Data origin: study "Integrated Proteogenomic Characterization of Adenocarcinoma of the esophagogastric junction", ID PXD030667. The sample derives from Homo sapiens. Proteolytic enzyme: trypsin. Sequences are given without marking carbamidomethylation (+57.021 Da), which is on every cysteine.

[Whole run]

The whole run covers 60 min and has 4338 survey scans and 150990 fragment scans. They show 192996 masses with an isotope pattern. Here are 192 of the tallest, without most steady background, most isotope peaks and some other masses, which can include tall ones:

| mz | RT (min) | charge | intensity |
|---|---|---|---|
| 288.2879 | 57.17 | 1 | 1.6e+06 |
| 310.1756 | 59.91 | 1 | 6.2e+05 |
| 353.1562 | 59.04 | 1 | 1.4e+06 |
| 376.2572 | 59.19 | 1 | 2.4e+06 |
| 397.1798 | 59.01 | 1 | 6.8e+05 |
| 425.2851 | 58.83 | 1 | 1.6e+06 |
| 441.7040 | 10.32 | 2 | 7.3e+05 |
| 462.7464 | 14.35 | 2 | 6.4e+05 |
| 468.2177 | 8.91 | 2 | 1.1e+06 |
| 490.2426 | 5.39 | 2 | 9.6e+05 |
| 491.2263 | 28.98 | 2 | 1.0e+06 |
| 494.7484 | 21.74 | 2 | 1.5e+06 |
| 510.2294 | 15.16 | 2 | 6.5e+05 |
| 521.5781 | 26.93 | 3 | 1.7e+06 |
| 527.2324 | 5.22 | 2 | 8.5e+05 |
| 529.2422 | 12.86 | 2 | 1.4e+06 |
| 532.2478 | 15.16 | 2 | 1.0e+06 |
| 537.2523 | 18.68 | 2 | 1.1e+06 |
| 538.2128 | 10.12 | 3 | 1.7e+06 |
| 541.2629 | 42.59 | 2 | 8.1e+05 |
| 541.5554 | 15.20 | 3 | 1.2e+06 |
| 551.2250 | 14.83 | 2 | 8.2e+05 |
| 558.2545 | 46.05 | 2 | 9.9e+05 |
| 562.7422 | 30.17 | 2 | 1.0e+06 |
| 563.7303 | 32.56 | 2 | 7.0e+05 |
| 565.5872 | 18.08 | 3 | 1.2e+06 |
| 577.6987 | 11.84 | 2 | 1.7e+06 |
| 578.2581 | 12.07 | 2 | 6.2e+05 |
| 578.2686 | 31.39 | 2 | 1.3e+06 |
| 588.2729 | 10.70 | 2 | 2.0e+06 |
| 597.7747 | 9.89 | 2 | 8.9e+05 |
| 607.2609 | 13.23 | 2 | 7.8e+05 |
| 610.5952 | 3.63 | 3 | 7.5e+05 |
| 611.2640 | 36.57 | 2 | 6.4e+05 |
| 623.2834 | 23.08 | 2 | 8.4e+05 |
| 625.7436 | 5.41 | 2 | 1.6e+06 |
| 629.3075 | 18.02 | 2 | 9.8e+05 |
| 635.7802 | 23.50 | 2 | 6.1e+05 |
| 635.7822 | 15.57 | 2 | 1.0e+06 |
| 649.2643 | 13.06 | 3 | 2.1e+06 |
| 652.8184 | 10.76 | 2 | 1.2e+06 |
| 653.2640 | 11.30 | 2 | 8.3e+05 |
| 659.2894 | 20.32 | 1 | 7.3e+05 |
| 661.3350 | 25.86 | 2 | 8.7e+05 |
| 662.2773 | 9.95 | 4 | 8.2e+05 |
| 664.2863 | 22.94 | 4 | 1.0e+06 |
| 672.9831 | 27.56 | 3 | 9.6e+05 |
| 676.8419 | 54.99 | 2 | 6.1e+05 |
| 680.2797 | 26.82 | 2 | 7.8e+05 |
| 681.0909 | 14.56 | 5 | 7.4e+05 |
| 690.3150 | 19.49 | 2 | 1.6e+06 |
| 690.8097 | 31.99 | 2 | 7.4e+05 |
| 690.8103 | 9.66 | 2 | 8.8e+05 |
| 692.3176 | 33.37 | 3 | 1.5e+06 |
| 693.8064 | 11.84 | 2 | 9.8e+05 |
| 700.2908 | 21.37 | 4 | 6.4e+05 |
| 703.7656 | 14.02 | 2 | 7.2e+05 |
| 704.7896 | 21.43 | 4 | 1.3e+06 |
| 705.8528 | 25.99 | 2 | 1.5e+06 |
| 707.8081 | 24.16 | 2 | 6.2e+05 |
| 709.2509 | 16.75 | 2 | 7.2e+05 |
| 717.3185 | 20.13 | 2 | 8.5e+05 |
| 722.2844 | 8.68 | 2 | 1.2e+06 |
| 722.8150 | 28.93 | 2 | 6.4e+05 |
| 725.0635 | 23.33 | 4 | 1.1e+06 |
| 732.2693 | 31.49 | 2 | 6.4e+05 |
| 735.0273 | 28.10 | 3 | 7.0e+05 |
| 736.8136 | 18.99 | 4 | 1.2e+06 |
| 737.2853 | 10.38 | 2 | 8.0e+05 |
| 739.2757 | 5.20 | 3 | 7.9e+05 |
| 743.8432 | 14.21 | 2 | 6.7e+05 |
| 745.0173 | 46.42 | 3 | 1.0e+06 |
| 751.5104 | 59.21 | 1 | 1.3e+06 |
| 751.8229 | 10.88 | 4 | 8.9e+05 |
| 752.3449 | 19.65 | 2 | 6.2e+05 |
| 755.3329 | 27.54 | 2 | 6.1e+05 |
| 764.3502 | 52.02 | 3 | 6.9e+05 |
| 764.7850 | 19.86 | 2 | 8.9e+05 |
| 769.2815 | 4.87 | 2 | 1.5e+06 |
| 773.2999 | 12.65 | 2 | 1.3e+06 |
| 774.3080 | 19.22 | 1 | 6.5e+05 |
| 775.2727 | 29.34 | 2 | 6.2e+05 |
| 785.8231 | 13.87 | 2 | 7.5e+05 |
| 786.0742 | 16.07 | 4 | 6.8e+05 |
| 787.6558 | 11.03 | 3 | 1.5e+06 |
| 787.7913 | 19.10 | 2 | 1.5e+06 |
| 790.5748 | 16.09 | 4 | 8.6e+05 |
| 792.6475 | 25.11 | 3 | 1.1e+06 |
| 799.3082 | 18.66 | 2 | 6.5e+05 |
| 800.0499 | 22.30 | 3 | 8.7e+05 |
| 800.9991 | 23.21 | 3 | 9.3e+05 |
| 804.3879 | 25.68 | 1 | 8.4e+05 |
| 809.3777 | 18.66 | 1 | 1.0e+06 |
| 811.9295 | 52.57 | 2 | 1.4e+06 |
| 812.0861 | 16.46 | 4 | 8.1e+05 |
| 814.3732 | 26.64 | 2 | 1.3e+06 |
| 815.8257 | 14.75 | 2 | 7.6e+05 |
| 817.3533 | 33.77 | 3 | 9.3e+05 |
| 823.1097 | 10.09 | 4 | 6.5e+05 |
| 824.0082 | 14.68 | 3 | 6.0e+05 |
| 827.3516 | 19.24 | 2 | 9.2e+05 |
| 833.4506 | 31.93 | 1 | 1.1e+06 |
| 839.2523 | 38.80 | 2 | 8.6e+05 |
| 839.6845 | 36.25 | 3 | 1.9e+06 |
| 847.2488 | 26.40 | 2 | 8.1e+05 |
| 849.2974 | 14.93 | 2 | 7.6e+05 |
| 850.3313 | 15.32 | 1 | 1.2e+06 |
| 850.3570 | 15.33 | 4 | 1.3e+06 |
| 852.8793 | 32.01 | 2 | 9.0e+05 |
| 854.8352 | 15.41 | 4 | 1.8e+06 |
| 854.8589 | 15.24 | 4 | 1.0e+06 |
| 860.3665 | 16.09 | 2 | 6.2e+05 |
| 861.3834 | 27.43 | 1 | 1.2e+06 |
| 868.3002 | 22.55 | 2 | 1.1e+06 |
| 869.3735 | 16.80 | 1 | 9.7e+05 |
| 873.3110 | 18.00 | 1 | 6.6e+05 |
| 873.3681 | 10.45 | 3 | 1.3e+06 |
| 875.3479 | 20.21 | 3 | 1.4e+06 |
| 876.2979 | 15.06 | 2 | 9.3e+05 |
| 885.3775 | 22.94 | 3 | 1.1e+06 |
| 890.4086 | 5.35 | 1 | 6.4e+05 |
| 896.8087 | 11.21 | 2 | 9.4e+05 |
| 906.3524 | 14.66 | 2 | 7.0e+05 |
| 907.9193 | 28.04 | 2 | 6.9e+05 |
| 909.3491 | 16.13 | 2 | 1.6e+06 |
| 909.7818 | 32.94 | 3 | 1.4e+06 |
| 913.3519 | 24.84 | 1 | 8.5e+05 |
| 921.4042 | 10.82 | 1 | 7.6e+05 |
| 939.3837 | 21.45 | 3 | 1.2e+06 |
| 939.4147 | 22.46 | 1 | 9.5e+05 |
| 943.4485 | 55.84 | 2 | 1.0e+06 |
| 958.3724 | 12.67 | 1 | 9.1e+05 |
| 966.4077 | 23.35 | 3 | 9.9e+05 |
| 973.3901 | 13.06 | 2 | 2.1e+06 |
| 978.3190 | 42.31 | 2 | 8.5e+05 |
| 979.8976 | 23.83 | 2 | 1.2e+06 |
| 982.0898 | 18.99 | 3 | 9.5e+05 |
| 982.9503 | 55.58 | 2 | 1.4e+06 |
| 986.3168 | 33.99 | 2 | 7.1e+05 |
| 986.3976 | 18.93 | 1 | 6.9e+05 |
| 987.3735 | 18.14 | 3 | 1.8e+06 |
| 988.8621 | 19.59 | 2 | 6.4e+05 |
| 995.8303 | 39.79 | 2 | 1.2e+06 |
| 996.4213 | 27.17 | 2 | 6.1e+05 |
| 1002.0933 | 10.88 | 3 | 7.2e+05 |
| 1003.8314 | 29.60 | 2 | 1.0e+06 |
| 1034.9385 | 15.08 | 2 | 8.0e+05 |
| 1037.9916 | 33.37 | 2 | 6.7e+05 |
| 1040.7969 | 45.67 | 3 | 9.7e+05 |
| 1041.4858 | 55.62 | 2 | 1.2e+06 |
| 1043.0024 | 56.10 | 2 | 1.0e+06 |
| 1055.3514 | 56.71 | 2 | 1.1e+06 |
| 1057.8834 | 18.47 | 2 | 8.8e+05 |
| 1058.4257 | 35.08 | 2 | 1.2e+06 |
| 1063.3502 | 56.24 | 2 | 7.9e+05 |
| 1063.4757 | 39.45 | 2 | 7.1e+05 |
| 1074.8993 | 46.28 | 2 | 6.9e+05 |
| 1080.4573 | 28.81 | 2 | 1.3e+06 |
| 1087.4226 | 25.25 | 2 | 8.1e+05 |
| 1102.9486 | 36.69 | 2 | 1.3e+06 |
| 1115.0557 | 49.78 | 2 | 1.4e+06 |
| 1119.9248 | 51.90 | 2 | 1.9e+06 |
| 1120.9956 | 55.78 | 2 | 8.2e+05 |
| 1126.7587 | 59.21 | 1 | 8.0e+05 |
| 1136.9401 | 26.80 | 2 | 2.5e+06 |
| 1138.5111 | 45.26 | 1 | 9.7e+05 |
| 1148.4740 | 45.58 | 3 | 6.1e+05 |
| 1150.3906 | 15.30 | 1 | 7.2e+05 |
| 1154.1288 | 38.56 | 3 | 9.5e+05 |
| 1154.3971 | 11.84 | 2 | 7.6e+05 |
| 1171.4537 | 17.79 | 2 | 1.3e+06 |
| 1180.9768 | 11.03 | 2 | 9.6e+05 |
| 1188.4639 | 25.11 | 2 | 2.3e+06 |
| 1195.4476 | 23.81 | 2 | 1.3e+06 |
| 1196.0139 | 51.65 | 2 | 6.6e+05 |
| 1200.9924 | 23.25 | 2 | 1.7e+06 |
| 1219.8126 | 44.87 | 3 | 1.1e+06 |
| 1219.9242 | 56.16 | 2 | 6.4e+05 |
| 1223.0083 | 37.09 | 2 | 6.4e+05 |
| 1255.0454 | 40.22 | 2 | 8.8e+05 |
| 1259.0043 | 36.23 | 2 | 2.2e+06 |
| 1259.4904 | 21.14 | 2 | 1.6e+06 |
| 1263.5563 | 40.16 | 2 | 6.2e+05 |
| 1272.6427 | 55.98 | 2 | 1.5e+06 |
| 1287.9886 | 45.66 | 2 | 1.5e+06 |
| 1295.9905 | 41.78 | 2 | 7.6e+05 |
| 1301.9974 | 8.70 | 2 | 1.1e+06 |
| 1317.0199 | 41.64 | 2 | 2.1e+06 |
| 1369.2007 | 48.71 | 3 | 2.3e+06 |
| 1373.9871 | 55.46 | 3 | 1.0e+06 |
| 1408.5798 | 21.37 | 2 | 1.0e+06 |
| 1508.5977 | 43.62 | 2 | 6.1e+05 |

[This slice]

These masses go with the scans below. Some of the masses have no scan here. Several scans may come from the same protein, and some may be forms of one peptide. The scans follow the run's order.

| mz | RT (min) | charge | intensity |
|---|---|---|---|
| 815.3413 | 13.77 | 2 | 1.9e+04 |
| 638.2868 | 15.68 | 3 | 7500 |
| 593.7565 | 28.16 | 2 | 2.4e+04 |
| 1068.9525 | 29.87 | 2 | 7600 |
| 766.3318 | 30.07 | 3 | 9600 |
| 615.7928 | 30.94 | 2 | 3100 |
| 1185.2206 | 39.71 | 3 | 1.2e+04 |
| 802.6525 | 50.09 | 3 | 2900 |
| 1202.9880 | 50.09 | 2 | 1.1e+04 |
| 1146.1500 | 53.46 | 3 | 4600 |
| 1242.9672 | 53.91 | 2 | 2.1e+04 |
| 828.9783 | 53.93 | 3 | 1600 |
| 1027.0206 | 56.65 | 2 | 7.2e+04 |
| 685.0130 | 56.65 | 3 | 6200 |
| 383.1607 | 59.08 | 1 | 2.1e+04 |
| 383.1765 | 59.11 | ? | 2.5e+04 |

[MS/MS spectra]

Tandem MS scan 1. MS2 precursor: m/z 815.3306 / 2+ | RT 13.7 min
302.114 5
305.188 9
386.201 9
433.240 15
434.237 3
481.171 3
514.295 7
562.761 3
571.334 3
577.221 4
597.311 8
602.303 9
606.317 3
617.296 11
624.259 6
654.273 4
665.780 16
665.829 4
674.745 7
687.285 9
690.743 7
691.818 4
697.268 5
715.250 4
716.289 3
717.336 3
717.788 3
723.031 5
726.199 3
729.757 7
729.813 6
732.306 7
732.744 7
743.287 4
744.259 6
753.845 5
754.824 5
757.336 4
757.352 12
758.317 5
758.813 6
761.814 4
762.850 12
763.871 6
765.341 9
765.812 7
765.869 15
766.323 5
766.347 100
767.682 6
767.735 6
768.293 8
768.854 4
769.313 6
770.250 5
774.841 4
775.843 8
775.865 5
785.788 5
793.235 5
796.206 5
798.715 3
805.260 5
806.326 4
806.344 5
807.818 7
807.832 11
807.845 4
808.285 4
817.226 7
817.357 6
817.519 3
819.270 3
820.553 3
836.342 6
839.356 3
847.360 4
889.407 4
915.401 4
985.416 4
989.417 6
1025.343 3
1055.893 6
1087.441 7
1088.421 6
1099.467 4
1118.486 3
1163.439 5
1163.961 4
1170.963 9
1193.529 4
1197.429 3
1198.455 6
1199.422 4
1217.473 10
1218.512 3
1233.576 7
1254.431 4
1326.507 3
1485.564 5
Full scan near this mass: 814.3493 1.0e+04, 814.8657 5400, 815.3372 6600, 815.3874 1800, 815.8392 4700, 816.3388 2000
Interpreted peaks: 305.188 [y3 +ASK]; 433.240 [y5 +GA]; 1087.441 [y10]; 915.401 [b9]; 1197.429 [b11 +S[Phospho]D]; 1254.431 [b12 +G]; 617.296 [y7-98]; 697.268 [y7-18]; 732.306 [y8-98]; 1118.486 [y11-98]; 1198.455 [y11-18]; 654.273 [b7-18]; 1099.467 [b11-98]; 766.347 [p-98^2]; 806.326 [p-18^2]
First choice: DGGALEEKDS[Phospho]DGAASK, 0.90
Source protein: Zinc finger protein castor homolog 1 (CASZ1, Q86V15)

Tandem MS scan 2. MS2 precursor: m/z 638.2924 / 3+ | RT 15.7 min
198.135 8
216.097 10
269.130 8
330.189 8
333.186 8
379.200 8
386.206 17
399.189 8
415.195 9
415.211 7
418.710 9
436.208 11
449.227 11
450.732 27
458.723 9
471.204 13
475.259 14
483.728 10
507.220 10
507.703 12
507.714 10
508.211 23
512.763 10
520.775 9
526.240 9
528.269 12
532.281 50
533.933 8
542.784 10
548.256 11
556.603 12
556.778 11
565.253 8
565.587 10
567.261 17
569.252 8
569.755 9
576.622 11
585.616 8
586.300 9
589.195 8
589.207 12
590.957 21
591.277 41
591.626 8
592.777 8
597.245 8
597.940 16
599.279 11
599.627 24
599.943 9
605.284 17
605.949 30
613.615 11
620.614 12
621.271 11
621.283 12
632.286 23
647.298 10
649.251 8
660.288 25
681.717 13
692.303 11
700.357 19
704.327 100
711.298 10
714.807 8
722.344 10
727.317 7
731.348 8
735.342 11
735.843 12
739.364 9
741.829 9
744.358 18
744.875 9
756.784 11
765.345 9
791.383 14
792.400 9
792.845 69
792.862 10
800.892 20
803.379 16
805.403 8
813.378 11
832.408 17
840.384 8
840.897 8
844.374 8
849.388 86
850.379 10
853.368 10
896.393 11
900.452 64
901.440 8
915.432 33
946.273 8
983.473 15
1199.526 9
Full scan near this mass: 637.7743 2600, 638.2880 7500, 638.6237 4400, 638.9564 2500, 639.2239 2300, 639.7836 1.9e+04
Interpreted peaks: 333.186 [y3 +GTR]; 475.259 [y5 +AA]; 532.281 [y6 +G]; 647.298 [y7 +D]; 704.327 [y8 +G]; 900.452 [y10 +PV]; 450.732 [y10^2]; 660.288 [y13^2 +HTT[Phospho]]; 792.845 [y16^2 +GAH]; 849.388 [y17^2 +L]; 216.097 [b2 +SQ]; 386.206 [b4 +LG]; 731.348 [b7 +AHH]; 832.408 [b8 +T]; 507.220 [b9^2 +T[Phospho]]; 605.284 [b11^2 +PV]; 983.473 [y11-98]; 840.384 [y17-18^2]; 915.432 [b9-98]; 711.298 [b14-17^2]; 632.286 [p-18^3]
First choice: SQLGAHHTT[Phospho]PVGDGAAGTR, 0.95
Source protein: Transmembrane protein 41B (TMEM41B, Q5BJD5)

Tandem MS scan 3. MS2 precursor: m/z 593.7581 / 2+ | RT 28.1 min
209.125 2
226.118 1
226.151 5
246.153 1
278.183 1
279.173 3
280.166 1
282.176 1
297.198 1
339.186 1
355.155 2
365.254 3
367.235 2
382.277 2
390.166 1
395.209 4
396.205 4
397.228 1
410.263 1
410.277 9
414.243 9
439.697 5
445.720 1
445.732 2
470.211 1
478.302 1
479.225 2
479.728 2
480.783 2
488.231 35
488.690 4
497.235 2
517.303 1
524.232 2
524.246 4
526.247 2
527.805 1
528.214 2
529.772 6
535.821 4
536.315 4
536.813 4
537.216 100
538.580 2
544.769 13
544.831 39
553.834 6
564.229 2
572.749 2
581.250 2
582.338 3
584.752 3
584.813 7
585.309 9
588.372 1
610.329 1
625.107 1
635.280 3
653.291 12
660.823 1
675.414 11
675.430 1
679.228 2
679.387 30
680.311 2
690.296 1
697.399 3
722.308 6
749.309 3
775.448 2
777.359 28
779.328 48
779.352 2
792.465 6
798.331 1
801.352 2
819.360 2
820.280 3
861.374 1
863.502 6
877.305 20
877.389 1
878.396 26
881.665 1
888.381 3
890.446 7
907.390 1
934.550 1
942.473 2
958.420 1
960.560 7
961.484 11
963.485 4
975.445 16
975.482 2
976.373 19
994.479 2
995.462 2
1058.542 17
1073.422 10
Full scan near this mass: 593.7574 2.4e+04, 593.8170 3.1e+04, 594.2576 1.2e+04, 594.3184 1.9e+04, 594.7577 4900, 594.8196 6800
Interpreted peaks: 395.209 [y3 +GYR]; 524.246 [y4 +E]; 653.291 [y5 +E]; 820.280 [y6 +S[Phospho]]; 877.305 [y7 +G]; 976.373 [y8 +V]; 488.690 [y8^2]; 1073.422 [y9 +P]; 537.216 [y9^2]; 367.235 [b4]; 635.280 [y5-18]; 722.308 [y6-98]; 779.328 [y7-98]; 390.166 [y7-98^2]; 878.396 [y8-98]; 439.697 [y8-98^2]; 975.445 [y9-98]; 488.231 [y9-98^2]; 528.214 [y9-18^2]; 544.769 [p-98^2]; 584.752 [p-18^2]; 679.228 [PVGS[Phospho]EE internal]
First choice: IPVGS[Phospho]EEGYR, 0.99
Source protein: Cobalamin binding intrinsic factor (CBLIF, P27352)

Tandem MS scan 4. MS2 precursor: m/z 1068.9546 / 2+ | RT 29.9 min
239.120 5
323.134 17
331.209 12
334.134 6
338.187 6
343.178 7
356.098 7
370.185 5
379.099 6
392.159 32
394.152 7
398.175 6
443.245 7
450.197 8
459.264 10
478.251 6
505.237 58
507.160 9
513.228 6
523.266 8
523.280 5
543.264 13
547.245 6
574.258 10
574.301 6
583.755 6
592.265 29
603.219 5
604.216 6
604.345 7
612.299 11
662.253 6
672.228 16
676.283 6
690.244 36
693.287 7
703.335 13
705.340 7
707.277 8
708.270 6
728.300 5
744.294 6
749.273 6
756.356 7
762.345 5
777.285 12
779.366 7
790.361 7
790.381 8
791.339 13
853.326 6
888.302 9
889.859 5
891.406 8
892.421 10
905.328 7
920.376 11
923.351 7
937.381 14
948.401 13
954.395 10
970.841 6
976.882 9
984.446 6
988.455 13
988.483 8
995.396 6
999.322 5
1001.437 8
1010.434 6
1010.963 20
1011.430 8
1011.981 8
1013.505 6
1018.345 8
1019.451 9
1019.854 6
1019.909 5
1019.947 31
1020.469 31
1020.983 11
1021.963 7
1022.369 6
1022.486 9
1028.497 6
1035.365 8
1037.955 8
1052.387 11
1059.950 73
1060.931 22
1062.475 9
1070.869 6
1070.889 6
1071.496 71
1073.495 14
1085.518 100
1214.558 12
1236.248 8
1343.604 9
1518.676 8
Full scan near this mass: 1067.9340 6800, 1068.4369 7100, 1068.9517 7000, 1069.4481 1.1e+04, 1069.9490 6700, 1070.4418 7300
Interpreted peaks: 331.209 [y3 +VGR]; 459.264 [y4 +Q]; 574.301 [y5 +D]; 703.335 [y6 +E]; 790.361 [y7 +S]; 891.406 [y8 +T]; 988.483 [y9 +P]; 1085.518 [y10 +P]; 543.264 [y10^2]; 1214.558 [y11 +E]; 1343.604 [y12 +E]; 507.160 [b4]; 707.277 [b6 +LS]; 923.351 [b8 +SE]; 1052.387 [b9 +E]; 323.134 [b3-17]; 603.219 [b5-17]; 690.244 [b6-17]; 777.285 [b7-17]; 905.328 [b8-18]; 1035.365 [b9-17]; 1059.950 [p-18^2]; 379.099 [PNS[Phospho] internal]
First choice: QPNS[Phospho]LSSEEPPTSEDQVGR, 0.98
Source protein: Rho guanine nucleotide exchange factor 10 (ARHGEF10, O15013)

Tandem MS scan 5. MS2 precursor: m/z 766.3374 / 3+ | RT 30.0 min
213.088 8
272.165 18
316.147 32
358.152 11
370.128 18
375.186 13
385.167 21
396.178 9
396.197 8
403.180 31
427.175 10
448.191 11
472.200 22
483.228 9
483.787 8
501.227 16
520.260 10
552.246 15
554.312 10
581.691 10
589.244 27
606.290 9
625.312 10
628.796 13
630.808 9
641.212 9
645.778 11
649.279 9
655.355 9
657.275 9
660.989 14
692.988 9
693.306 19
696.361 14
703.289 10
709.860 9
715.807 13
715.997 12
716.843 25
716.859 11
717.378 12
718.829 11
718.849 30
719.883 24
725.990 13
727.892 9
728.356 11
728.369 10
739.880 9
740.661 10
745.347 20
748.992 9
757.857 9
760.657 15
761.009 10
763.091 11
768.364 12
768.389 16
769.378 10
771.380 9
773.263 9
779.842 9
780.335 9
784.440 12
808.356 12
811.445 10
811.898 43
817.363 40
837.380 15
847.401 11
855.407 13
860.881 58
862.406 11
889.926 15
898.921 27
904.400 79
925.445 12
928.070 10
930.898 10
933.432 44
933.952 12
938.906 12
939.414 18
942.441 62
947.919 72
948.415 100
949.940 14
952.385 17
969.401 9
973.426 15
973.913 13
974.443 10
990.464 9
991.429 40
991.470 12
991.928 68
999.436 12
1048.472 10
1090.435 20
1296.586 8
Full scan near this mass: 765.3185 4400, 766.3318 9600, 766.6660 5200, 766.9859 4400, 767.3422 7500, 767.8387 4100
Interpreted peaks: 554.312 [y4]; 728.369 [y6 +SS]; 448.191 [y7^2 +S[Phospho]]; 952.385 [y8 +G]; 745.347 [y13^2]; 817.363 [y15^2 +GS]; 860.881 [y16^2 +S]; 904.400 [y17^2 +S]; 947.919 [y18^2 +S]; 991.429 [y19^2 +S]; 316.147 [b3 +SDL]; 403.180 [b4 +S]; 991.470 [y9-98]; 696.361 [y13-98^2]; 739.880 [y14-98^2]; 780.335 [y14-17^2]; 768.389 [y15-98^2]; 808.356 [y15-18^2]; 811.898 [y16-98^2]; 855.407 [y17-98^2]; 898.921 [y18-98^2]; 938.906 [y18-18^2]; 939.414 [y18-17^2]; 942.441 [y19-98^2]; 385.167 [b4-18]; 472.200 [b5-18]; 703.289 [b8-18]; 779.842 [b17-98^2]; 375.186 [a4]; 760.657 [p-17^3]; 948.415 [y18^2 isotope]; 991.928 [y19^2 isotope]
First choice: SDLSSSSGSLSLSHGS[Phospho]SSLEHR, 0.85; alternatively SDLSSSSGSLSLSHGSS[Phospho]SLEHR, 0.05
The fragments leave the site open.
Source protein: Rho guanine nucleotide exchange factor 10 (ARHGEF10, O15013)

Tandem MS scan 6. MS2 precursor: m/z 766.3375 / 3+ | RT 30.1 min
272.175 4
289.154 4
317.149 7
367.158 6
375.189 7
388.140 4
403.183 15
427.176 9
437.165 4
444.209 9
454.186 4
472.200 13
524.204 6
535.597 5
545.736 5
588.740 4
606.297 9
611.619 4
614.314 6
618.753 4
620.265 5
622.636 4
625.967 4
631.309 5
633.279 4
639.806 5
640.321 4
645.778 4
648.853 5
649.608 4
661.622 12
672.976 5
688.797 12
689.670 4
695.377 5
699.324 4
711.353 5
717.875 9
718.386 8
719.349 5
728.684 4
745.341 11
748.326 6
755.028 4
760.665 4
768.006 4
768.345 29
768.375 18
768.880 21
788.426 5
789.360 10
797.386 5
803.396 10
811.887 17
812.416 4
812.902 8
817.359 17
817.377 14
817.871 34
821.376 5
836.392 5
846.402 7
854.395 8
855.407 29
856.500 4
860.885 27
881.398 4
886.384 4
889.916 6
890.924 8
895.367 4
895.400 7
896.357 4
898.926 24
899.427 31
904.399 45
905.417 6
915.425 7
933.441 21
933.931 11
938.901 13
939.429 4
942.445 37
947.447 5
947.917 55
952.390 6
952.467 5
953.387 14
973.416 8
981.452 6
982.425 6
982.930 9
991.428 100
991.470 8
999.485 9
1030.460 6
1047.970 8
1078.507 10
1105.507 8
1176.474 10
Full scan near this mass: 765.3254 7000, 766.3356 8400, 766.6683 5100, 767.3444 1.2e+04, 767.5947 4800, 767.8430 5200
The same precursor as scan 5 and at about the same time. A modification may sit on another residue here, which would move the fragments between the two sites. Recurring here: scan 5's b4, y8, y15^2, y16^2, y17^2, y18^2 and y19^2.
Interpreted peaks: 895.367 [y7]; 952.390 [y8 +G]; 1176.474 [y10 +SH]; 588.740 [y10^2]; 688.797 [y12^2 +SL]; 817.377 [y15^2 +GSL]; 860.885 [y16^2 +S]; 904.399 [y17^2 +S]; 947.917 [y18^2 +S]; 991.428 [y19^2 +S]; 1047.970 [y20^2 +L]; 1105.507 [y21^2 +D]; 403.183 [b4]; 745.341 [b16^2]; 797.386 [y7-98]; 854.395 [y8-98]; 991.470 [y9-98]; 1078.507 [y10-98]; 639.806 [y12-98^2]; 768.375 [y15-98^2]; 811.887 [y16-98^2]; 855.407 [y17-98^2]; 895.400 [y17-18^2]; 898.926 [y18-98^2]; 938.901 [y18-18^2]; 942.445 [y19-98^2]; 982.425 [y19-18^2]; 982.930 [y19-17^2]; 472.200 [b5-18]; 375.189 [a4]; 760.665 [p-17^3]; 768.880 [y15-98^2 isotope]; 899.427 [y18-98^2 isotope]
First choice: SDLSSSSGSLSLSHGSSS[Phospho]LEHR, 0.50; alternatively SDLSSSSGSLSLSHGSS[Phospho]SLEHR, 0.25; alternatively SDLSSSSGSLSLSHGS[Phospho]SSLEHR, 0.20
The fragments leave the site open.
Source protein: Rho guanine nucleotide exchange factor 10 (ARHGEF10, O15013)

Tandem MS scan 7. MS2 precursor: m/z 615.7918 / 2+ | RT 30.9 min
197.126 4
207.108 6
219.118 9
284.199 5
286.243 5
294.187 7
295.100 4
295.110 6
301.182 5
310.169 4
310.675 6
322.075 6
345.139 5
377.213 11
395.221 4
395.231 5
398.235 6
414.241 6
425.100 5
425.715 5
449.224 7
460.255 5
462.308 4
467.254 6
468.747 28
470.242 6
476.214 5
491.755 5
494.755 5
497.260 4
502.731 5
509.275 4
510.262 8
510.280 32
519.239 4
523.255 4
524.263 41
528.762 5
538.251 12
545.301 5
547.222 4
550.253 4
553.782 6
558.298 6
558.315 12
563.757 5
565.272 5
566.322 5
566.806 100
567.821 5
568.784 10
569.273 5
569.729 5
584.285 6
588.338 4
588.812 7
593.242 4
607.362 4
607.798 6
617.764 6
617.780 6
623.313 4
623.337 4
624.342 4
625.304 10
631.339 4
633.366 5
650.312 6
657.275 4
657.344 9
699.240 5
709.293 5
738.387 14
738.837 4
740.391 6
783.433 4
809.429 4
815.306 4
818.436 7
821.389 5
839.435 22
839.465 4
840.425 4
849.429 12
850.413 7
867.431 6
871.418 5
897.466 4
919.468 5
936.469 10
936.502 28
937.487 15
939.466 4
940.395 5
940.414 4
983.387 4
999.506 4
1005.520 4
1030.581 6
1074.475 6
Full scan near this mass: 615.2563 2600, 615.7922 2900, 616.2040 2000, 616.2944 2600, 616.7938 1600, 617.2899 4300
Interpreted peaks: 510.280 [y4]; 625.304 [y5 +D]; 738.387 [y6 +L]; 839.435 [y7 +T]; 468.747 [y8^2 +P]; 919.468 [y8-17]; 510.262 [y9-98^2]; 550.253 [y9-18^2]; 197.126 [b2-98]; 395.231 [b4-98]; 623.337 [b6-98]; 566.806 [p-98^2]
First choice: LT[Phospho]PTLDPTHR, 0.99
Source protein: Isoform 2 of N-alpha-acetyltransferase 80 (NAA80, Q93015-2)

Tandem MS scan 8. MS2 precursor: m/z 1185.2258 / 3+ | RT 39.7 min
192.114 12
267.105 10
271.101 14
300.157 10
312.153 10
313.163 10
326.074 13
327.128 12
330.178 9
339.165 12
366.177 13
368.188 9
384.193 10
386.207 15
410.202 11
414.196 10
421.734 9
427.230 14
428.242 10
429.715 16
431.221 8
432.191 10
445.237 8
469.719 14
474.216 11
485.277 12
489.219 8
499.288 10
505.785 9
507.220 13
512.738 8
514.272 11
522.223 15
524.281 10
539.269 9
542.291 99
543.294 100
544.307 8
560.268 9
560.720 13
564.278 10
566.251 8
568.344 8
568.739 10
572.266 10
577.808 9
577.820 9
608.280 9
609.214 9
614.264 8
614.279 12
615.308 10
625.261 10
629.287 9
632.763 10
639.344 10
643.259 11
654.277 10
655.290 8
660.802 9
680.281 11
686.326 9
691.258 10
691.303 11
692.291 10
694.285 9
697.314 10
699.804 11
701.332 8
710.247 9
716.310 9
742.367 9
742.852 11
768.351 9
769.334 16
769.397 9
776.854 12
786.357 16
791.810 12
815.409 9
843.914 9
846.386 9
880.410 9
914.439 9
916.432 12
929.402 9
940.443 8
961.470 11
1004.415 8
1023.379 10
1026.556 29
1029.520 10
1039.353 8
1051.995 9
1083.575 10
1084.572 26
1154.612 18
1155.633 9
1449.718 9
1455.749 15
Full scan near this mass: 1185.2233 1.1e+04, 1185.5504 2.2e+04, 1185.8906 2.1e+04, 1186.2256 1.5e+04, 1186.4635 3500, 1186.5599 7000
Interpreted peaks: 445.237 [y4]; 542.291 [y5 +P]; 421.734 [y8^2 +ATK]; 1026.556 [y10 +PS]; 1083.575 [y11 +G]; 1154.612 [y12 +A]; 577.808 [y12^2]; 1455.749 [y15 +ATE]; 560.268 [b6]; 330.178 [y3-18]; 427.230 [y4-18]; 524.281 [y5-18]; 271.101 [b3-18]; 629.287 [b7-98]; 326.074 [SAS[Phospho] internal]; 414.196 [PTSQ internal]
First choice: NSSLSAS[Phospho]PTSQQSSASLAAATAATEAGPSATKPPNSK, 0.60; alternatively NSSLSASPTSQQSSAS[Phospho]LAAATAATEAGPSATKPPNSK, 0.10; alternatively NSSLSASPTSQQSS[Phospho]ASLAAATAATEAGPSATKPPNSK, 0.10
The fragments leave the site open.
Source protein: Zinc finger protein castor homolog 1 (CASZ1, Q86V15), if the peptide is right

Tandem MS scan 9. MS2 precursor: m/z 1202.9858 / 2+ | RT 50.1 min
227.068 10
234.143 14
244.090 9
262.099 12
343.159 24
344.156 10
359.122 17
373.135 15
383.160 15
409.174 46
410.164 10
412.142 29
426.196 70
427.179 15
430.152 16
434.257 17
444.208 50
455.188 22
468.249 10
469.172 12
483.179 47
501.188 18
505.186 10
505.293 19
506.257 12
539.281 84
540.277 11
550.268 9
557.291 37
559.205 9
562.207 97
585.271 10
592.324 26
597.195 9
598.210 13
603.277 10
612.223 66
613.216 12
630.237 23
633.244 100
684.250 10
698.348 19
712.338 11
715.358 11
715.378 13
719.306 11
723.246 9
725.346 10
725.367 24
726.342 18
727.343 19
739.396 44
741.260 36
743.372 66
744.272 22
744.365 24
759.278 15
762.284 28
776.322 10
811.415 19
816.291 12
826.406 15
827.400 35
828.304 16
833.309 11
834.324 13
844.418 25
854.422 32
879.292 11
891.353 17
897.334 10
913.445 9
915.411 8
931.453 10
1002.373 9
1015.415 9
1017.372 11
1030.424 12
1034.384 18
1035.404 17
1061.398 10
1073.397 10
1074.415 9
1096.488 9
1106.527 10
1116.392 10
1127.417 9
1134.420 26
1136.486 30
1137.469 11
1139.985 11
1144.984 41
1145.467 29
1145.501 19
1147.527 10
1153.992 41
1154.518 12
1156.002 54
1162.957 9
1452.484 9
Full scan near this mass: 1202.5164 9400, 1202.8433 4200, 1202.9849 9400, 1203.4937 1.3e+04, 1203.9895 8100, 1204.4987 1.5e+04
Interpreted peaks: 234.143 [y2 +SK]; 434.257 [y4 +LS]; 505.293 [y5 +A]; 592.324 [y6 +S]; 739.396 [y7 +F]; 854.422 [y8 +D]; 1030.424 [y18^2]; 1145.467 [y20^2 +TE]; 483.179 [b4]; 612.223 [b5 +E]; 741.260 [b6 +E]; 828.304 [b7 +S]; 1452.484 [b12]; 1096.488 [y20-98^2]; 1136.486 [y20-18^2]; 723.246 [b6-18]; 897.334 [b8-98]; 1034.384 [b18-17^2]; 455.188 [a4]; 1153.992 [p-98^2]
First choice: DTEHEESS[Phospho]NDDLVDFSALSSK, 0.80; alternatively DTEHEES[Phospho]SNDDLVDFSALSSK, 0.20
The fragments leave the site open.
Source protein: Zinc finger protein castor homolog 1 (CASZ1, Q86V15)

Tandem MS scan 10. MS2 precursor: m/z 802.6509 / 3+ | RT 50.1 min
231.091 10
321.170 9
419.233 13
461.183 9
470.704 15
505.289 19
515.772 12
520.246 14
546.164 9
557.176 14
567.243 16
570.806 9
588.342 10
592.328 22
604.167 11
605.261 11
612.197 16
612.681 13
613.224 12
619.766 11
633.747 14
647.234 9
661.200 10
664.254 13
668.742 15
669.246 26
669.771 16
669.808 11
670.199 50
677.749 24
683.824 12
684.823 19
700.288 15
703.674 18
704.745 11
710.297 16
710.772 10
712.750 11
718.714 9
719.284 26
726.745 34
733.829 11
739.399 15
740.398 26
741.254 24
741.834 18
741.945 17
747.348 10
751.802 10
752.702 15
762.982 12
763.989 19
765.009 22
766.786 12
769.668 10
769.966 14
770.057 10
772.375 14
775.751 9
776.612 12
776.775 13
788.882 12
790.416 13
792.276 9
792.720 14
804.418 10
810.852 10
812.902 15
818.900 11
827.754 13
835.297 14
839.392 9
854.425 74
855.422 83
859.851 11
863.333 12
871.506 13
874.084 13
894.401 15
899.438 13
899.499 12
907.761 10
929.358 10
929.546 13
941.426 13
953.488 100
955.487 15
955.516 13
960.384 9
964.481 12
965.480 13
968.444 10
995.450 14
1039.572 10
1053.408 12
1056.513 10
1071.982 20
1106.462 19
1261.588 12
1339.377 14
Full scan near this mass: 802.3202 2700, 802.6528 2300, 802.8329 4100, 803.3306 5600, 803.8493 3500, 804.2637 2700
Interpreted peaks: 505.289 [y5]; 592.328 [y6 +S]; 739.399 [y7 +F]; 854.425 [y8 +D]; 953.488 [y9 +V]; 741.254 [b6]; 612.681 [b10^2]; 1339.377 [b11 +D]; 670.199 [b11^2]; 726.745 [b12^2 +L]; 546.164 [b9-18^2]; 604.167 [b10-17^2]; 661.200 [b11-18^2]; 677.749 [b12-98^2]; 769.668 [p-98^3]; 740.398 [y7 isotope]; 855.422 [y8 isotope]
First choice: DTEHEES[Phospho]SNDDLVDFSALSSK selected as M+1, 0.50; alternatively DTEHEESS[Phospho]NDDLVDFSALSSK selected as M+1, 0.35
The fragments leave the site open.
Source protein: Zinc finger protein castor homolog 1 (CASZ1, Q86V15)

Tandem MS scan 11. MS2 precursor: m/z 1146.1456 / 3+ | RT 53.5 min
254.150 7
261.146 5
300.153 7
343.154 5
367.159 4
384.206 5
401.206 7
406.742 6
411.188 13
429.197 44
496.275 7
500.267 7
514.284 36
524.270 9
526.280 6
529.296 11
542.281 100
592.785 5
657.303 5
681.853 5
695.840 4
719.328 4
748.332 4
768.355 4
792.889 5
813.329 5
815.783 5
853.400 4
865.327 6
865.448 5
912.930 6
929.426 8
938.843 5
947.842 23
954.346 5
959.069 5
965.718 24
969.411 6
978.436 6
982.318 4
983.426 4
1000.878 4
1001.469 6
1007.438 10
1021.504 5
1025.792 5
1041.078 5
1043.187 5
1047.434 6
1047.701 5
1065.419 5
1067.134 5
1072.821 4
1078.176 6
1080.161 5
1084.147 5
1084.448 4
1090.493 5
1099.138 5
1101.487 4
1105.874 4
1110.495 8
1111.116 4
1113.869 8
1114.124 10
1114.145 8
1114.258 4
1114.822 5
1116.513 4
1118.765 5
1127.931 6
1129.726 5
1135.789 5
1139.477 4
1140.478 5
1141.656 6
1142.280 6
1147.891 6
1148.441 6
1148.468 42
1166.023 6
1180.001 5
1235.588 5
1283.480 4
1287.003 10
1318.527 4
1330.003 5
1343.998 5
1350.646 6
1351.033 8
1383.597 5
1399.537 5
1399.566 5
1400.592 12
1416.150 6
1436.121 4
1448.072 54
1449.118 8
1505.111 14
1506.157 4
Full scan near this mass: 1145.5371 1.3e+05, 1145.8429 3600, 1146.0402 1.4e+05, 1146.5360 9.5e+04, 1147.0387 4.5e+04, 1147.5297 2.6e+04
Interpreted peaks: 947.842 [y16^2]; 1351.033 [y23^2]; 1399.537 [y24^2 +P]; 1448.072 [y25^2 +P]; 300.153 [b3 +EGL]; 429.197 [b4 +E]; 542.281 [b5 +L]; 1021.504 [b10]; 1449.118 [b26^2]; 938.843 [y16-18^2]; 411.188 [b4-18]; 524.270 [b5-18]; 1505.111 [b27-17^2]; 514.284 [a5]; 1140.478 [p-17^3]
First choice: EGLELPPEGVYMVQPQGCSDEEDHAEEPS[Phospho]K, 0.55; alternatively EGLELPPEGVYMVQPQGCS[Phospho]DEEDHAEEPSK, 0.30
The fragments leave the site open.
Source protein: Zinc finger protein castor homolog 1 (CASZ1, Q86V15)

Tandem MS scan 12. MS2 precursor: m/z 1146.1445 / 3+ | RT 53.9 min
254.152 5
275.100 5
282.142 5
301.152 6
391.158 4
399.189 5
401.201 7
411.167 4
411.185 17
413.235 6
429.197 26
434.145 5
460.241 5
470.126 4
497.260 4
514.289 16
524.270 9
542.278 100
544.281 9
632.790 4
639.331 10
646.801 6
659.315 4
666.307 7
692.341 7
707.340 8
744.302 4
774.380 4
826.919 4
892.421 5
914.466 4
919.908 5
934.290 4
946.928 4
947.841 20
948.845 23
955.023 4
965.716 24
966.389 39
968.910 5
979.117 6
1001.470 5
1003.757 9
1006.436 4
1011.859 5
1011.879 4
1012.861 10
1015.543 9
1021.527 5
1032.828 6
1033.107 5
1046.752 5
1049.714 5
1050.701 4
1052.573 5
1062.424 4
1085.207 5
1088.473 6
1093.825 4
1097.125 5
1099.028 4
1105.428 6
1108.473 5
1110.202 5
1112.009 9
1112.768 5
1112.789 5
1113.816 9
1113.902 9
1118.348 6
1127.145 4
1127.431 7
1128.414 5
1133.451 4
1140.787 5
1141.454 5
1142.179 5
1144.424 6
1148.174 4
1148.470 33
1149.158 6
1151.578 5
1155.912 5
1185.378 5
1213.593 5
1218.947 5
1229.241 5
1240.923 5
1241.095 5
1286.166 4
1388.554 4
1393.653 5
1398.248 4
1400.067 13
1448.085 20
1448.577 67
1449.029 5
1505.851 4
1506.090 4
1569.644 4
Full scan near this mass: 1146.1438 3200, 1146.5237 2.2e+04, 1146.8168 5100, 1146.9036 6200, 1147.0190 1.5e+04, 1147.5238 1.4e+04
Interpreted peaks: 460.241 [y4]; 399.189 [y7^2 +HAE]; 947.841 [y16^2]; 1011.879 [y17^2 +Q]; 1448.085 [y25^2]; 429.197 [b4]; 542.278 [b5 +L]; 639.331 [b6 +P]; 1021.527 [b10]; 282.142 [b3-18]; 411.185 [b4-18]; 524.270 [b5-18]; 401.201 [a4]; 514.289 [a5]; 413.235 [GLEL internal]; 1448.577 [y25^2 isotope]
First choice: EGLELPPEGVYMVQPQGCS[Phospho]DEEDHAEEPSK, 0.75; alternatively EGLELPPEGVYMVQPQGCSDEEDHAEEPS[Phospho]K, 0.10
The fragments leave the site open.
Source protein: Zinc finger protein castor homolog 1 (CASZ1, Q86V15)

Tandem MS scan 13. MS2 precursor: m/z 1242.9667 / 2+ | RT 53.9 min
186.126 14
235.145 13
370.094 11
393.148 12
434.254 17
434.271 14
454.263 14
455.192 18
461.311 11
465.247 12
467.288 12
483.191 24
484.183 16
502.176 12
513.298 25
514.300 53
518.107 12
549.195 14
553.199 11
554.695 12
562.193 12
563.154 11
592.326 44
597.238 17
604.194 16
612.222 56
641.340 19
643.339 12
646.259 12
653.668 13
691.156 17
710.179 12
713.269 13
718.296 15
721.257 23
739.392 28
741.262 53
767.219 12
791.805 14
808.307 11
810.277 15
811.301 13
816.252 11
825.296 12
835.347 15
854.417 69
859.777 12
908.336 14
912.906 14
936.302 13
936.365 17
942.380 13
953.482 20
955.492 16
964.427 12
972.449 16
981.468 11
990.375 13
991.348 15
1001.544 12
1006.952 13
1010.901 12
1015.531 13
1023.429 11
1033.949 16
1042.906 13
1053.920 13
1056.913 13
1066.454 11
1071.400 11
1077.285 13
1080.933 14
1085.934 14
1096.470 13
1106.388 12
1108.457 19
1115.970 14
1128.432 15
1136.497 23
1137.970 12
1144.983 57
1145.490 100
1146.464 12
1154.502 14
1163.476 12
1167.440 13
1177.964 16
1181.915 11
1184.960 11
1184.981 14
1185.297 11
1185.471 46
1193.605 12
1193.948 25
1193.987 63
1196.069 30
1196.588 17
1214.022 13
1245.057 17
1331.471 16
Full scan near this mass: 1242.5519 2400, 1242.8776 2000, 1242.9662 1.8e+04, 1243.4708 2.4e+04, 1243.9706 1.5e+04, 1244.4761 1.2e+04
Interpreted peaks: 434.254 [y4]; 592.326 [y6 +SA]; 739.392 [y7 +F]; 854.417 [y8 +D]; 953.482 [y9 +V]; 612.222 [b5]; 741.262 [b6 +E]; 710.179 [b11^2]; 816.252 [b13^2 +LV]; 1085.934 [y19-98^2]; 810.277 [b7-98]; 713.269 [a6]
First choice: DTEHEES[Phospho]S[Phospho]NDDLVDFSALSSK, 0.99
Source protein: Zinc finger protein castor homolog 1 (CASZ1, Q86V15)

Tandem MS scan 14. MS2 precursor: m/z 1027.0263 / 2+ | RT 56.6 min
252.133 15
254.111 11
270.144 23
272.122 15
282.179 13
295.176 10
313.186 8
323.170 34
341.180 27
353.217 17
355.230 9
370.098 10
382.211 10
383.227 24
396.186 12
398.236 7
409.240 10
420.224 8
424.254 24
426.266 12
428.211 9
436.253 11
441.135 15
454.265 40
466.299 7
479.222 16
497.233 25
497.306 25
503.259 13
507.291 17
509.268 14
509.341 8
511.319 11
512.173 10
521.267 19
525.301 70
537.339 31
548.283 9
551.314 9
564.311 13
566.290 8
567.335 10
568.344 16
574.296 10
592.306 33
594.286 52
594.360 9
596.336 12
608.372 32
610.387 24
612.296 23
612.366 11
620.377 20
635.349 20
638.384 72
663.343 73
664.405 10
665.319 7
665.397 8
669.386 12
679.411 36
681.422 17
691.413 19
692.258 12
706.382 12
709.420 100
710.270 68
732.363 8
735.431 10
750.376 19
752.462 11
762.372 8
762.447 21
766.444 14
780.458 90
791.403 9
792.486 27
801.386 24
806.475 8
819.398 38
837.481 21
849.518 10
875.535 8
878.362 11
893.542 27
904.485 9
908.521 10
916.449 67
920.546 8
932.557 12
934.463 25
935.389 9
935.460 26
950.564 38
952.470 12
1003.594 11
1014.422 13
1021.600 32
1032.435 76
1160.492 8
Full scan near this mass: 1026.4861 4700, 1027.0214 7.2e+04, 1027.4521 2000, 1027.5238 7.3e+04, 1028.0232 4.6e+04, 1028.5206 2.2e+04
Interpreted peaks: 370.098 [y3 +S[Phospho]SP]; 441.135 [y4 +A]; 512.173 [y5 +A]; 710.270 [y7 +PT]; 878.362 [y9 +PA]; 935.389 [y10 +G]; 1032.435 [y11 +P]; 1160.492 [y13 +GA]; 270.144 [b3 +TPA]; 383.227 [b4 +L]; 454.265 [b5 +A]; 525.301 [b6 +A]; 638.384 [b7 +L]; 709.420 [b8 +A]; 780.458 [b9 +A]; 893.542 [b10 +L]; 950.564 [b11 +G]; 1021.600 [b12 +A]; 272.122 [y3-98]; 612.296 [y7-98]; 692.258 [y7-18]; 934.463 [y11-98]; 1014.422 [y11-18]; 252.133 [b3-18]; 436.253 [b5-18]; 507.291 [b6-18]; 620.377 [b7-18]; 691.413 [b8-18]; 762.447 [b9-18]; 875.535 [b10-18]; 932.557 [b11-18]; 1003.594 [b12-18]; 355.230 [a4]; 426.266 [a5]; 497.306 [a6]; 610.387 [a7]; 681.422 [a8]; 752.462 [a9]; 282.179 [PAL internal]; 313.186 [AALG internal]; 323.170 [APGP internal]; 341.180 [APTA internal]; 353.217 [PALA internal]; 420.224 [PGPAP internal]; 424.254 [PALAA internal]; 509.268 [PAPTAA internal]; 521.267 [PGPAPT internal]; 537.339 [PALAAL internal]; 935.460 [y11-98 isotope]
First choice: TPALAALAALGAPGPAPTAAS[Phospho]SP, 0.50; alternatively TPALAALAALGAPGPAPTAASS[Phospho]P, 0.45
The fragments leave the site open.
Source protein: Zinc finger protein castor homolog 1 (CASZ1, Q86V15)

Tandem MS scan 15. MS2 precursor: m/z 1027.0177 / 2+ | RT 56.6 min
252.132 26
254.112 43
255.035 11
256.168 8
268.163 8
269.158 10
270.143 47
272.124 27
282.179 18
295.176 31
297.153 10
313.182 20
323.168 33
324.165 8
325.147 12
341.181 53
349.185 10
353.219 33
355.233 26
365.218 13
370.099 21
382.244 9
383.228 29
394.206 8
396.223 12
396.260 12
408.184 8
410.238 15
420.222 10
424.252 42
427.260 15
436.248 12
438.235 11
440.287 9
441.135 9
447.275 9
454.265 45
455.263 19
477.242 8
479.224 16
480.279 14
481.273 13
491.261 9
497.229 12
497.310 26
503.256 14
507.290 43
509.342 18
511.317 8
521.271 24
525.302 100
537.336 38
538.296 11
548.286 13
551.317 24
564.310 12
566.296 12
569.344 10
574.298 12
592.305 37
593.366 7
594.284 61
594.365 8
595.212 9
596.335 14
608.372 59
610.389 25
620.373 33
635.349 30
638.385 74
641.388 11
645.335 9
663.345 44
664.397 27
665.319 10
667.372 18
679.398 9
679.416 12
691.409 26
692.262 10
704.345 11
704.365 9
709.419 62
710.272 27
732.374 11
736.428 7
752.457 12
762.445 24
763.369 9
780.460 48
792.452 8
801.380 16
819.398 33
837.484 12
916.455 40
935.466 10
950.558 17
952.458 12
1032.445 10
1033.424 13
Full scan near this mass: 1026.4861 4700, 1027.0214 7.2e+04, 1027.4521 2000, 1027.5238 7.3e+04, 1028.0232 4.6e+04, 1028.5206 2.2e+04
Interpreted peaks: 370.099 [y3 +S[Phospho]SP]; 441.135 [y4 +A]; 710.272 [y7 +PTA]; 1032.445 [y11]; 270.143 [b3 +TPA]; 383.228 [b4 +L]; 454.265 [b5 +A]; 525.302 [b6 +A]; 638.385 [b7 +L]; 709.419 [b8 +A]; 780.460 [b9 +A]; 950.558 [b11 +LG]; 272.124 [y3-98]; 595.212 [y6-18]; 692.262 [y7-18]; 252.132 [b3-18]; 365.218 [b4-18]; 436.248 [b5-18]; 507.290 [b6-18]; 620.373 [b7-18]; 691.409 [b8-18]; 762.445 [b9-18]; 355.233 [a4]; 610.389 [a7]; 752.457 [a9]; 282.179 [PAL internal]; 323.168 [APGP internal]; 341.181 [APTA internal]; 353.219 [PALA internal]; 420.222 [PGPAP internal]; 424.252 [PALAA internal]; 438.235 [PAPTA internal]; 521.271 [PGPAPT internal]; 537.336 [PALAAL internal]
First choice: TPALAALAALGAPGPAPTAAS[Phospho]SP, 0.60; alternatively TPALAALAALGAPGPAPTAASS[Phospho]P, 0.35
The fragments leave the site open.
Source protein: Zinc finger protein castor homolog 1 (CASZ1, Q86V15)

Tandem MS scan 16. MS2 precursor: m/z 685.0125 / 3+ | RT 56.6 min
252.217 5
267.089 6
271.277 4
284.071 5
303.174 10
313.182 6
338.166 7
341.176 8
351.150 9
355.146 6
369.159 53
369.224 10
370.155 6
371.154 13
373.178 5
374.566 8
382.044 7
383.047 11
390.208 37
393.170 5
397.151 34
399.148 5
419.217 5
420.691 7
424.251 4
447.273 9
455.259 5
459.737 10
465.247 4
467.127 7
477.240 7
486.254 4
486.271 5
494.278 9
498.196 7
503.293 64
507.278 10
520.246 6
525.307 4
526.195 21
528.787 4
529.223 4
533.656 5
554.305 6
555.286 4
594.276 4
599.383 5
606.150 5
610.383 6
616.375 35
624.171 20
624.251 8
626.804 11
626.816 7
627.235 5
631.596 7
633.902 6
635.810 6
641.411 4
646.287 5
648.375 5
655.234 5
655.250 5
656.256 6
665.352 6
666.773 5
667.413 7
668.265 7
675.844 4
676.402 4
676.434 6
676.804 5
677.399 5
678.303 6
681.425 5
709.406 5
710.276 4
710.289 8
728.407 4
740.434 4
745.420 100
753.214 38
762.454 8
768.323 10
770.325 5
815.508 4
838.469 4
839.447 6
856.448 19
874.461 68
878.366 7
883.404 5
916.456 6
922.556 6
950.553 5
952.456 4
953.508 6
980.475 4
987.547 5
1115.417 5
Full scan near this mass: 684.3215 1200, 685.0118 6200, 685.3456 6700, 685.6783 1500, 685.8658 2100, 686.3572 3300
Interpreted peaks: 710.276 [y7]; 878.366 [y9 +PA]; 525.307 [b6]; 950.553 [b11]; 762.454 [b9-18]
First choice: TPALAALAALGAPGPAPTAASS[Phospho]P, 0.35; alternatively TPALAALAALGAPGPAPTAAS[Phospho]SP, 0.15; alternatively TPALAALAALGAPGPAPT[Phospho]AASSP, 0.10
The fragments leave the site open.
Source protein: Zinc finger protein castor homolog 1 (CASZ1, Q86V15), if the peptide is right

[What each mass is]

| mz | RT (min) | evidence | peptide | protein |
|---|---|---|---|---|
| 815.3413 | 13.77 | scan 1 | DGGALEEKDS[Phospho]DGAASK | CASZ1 |
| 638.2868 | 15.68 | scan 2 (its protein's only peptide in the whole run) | SQLGAHHTT[Phospho]PVGDGAAGTR | TMEM41B (rests on one peptide) |
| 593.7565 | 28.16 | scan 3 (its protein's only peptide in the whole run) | IPVGS[Phospho]EEGYR | CBLIF (rests on one peptide) |
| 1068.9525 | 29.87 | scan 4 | QPNS[Phospho]LSSEEPPTSEDQVGR | ARHGEF10 |
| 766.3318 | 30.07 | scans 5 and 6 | SDLSSSSGSLSLSHGS[Phospho]SSLEHR (site uncertain) | ARHGEF10 |
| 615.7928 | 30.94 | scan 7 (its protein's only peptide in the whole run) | LT[Phospho]PTLDPTHR | NAA80 (rests on one peptide) |
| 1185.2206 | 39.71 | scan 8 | NSSLSAS[Phospho]PTSQQSSASLAAATAATEAGPSATKPPNSK (uncertain) | CASZ1, if the peptide is right |
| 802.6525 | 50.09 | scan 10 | DTEHEES[Phospho]SNDDLVDFSALSSK selected as M+1 (site uncertain) | CASZ1 |
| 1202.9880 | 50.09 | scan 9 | DTEHEESS[Phospho]NDDLVDFSALSSK (site uncertain) | CASZ1 |
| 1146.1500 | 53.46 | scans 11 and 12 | EGLELPPEGVYMVQPQGCS[Phospho]DEEDHAEEPSK (site uncertain) | CASZ1 |
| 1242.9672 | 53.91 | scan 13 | DTEHEES[Phospho]S[Phospho]NDDLVDFSALSSK | CASZ1 |
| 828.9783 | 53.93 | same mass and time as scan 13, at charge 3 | DTEHEES[Phospho]S[Phospho]NDDLVDFSALSSK | CASZ1 |
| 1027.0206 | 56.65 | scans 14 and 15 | TPALAALAALGAPGPAPTAAS[Phospho]SP (site uncertain) | CASZ1 |
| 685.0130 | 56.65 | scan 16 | TPALAALAALGAPGPAPTAASS[Phospho]P (only a guess) | CASZ1, if the peptide is right |
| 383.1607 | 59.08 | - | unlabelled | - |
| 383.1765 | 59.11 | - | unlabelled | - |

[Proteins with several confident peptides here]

- Scans 1, 9, 10, 11, 12, 13, 14 and 15: 4 peptides of Zinc finger protein castor homolog 1 (CASZ1, Q86V15). These scans cover residues 112-157, 714-734 and 1737-1759 of its 1759 residues. Scans 8 and 16 may belong here too.
- Scans 4, 5 and 6: 2 peptides of Rho guanine nucleotide exchange factor 10 (ARHGEF10, O15013). These scans cover residues 195-213 and 1279-1300 of its 1369 residues.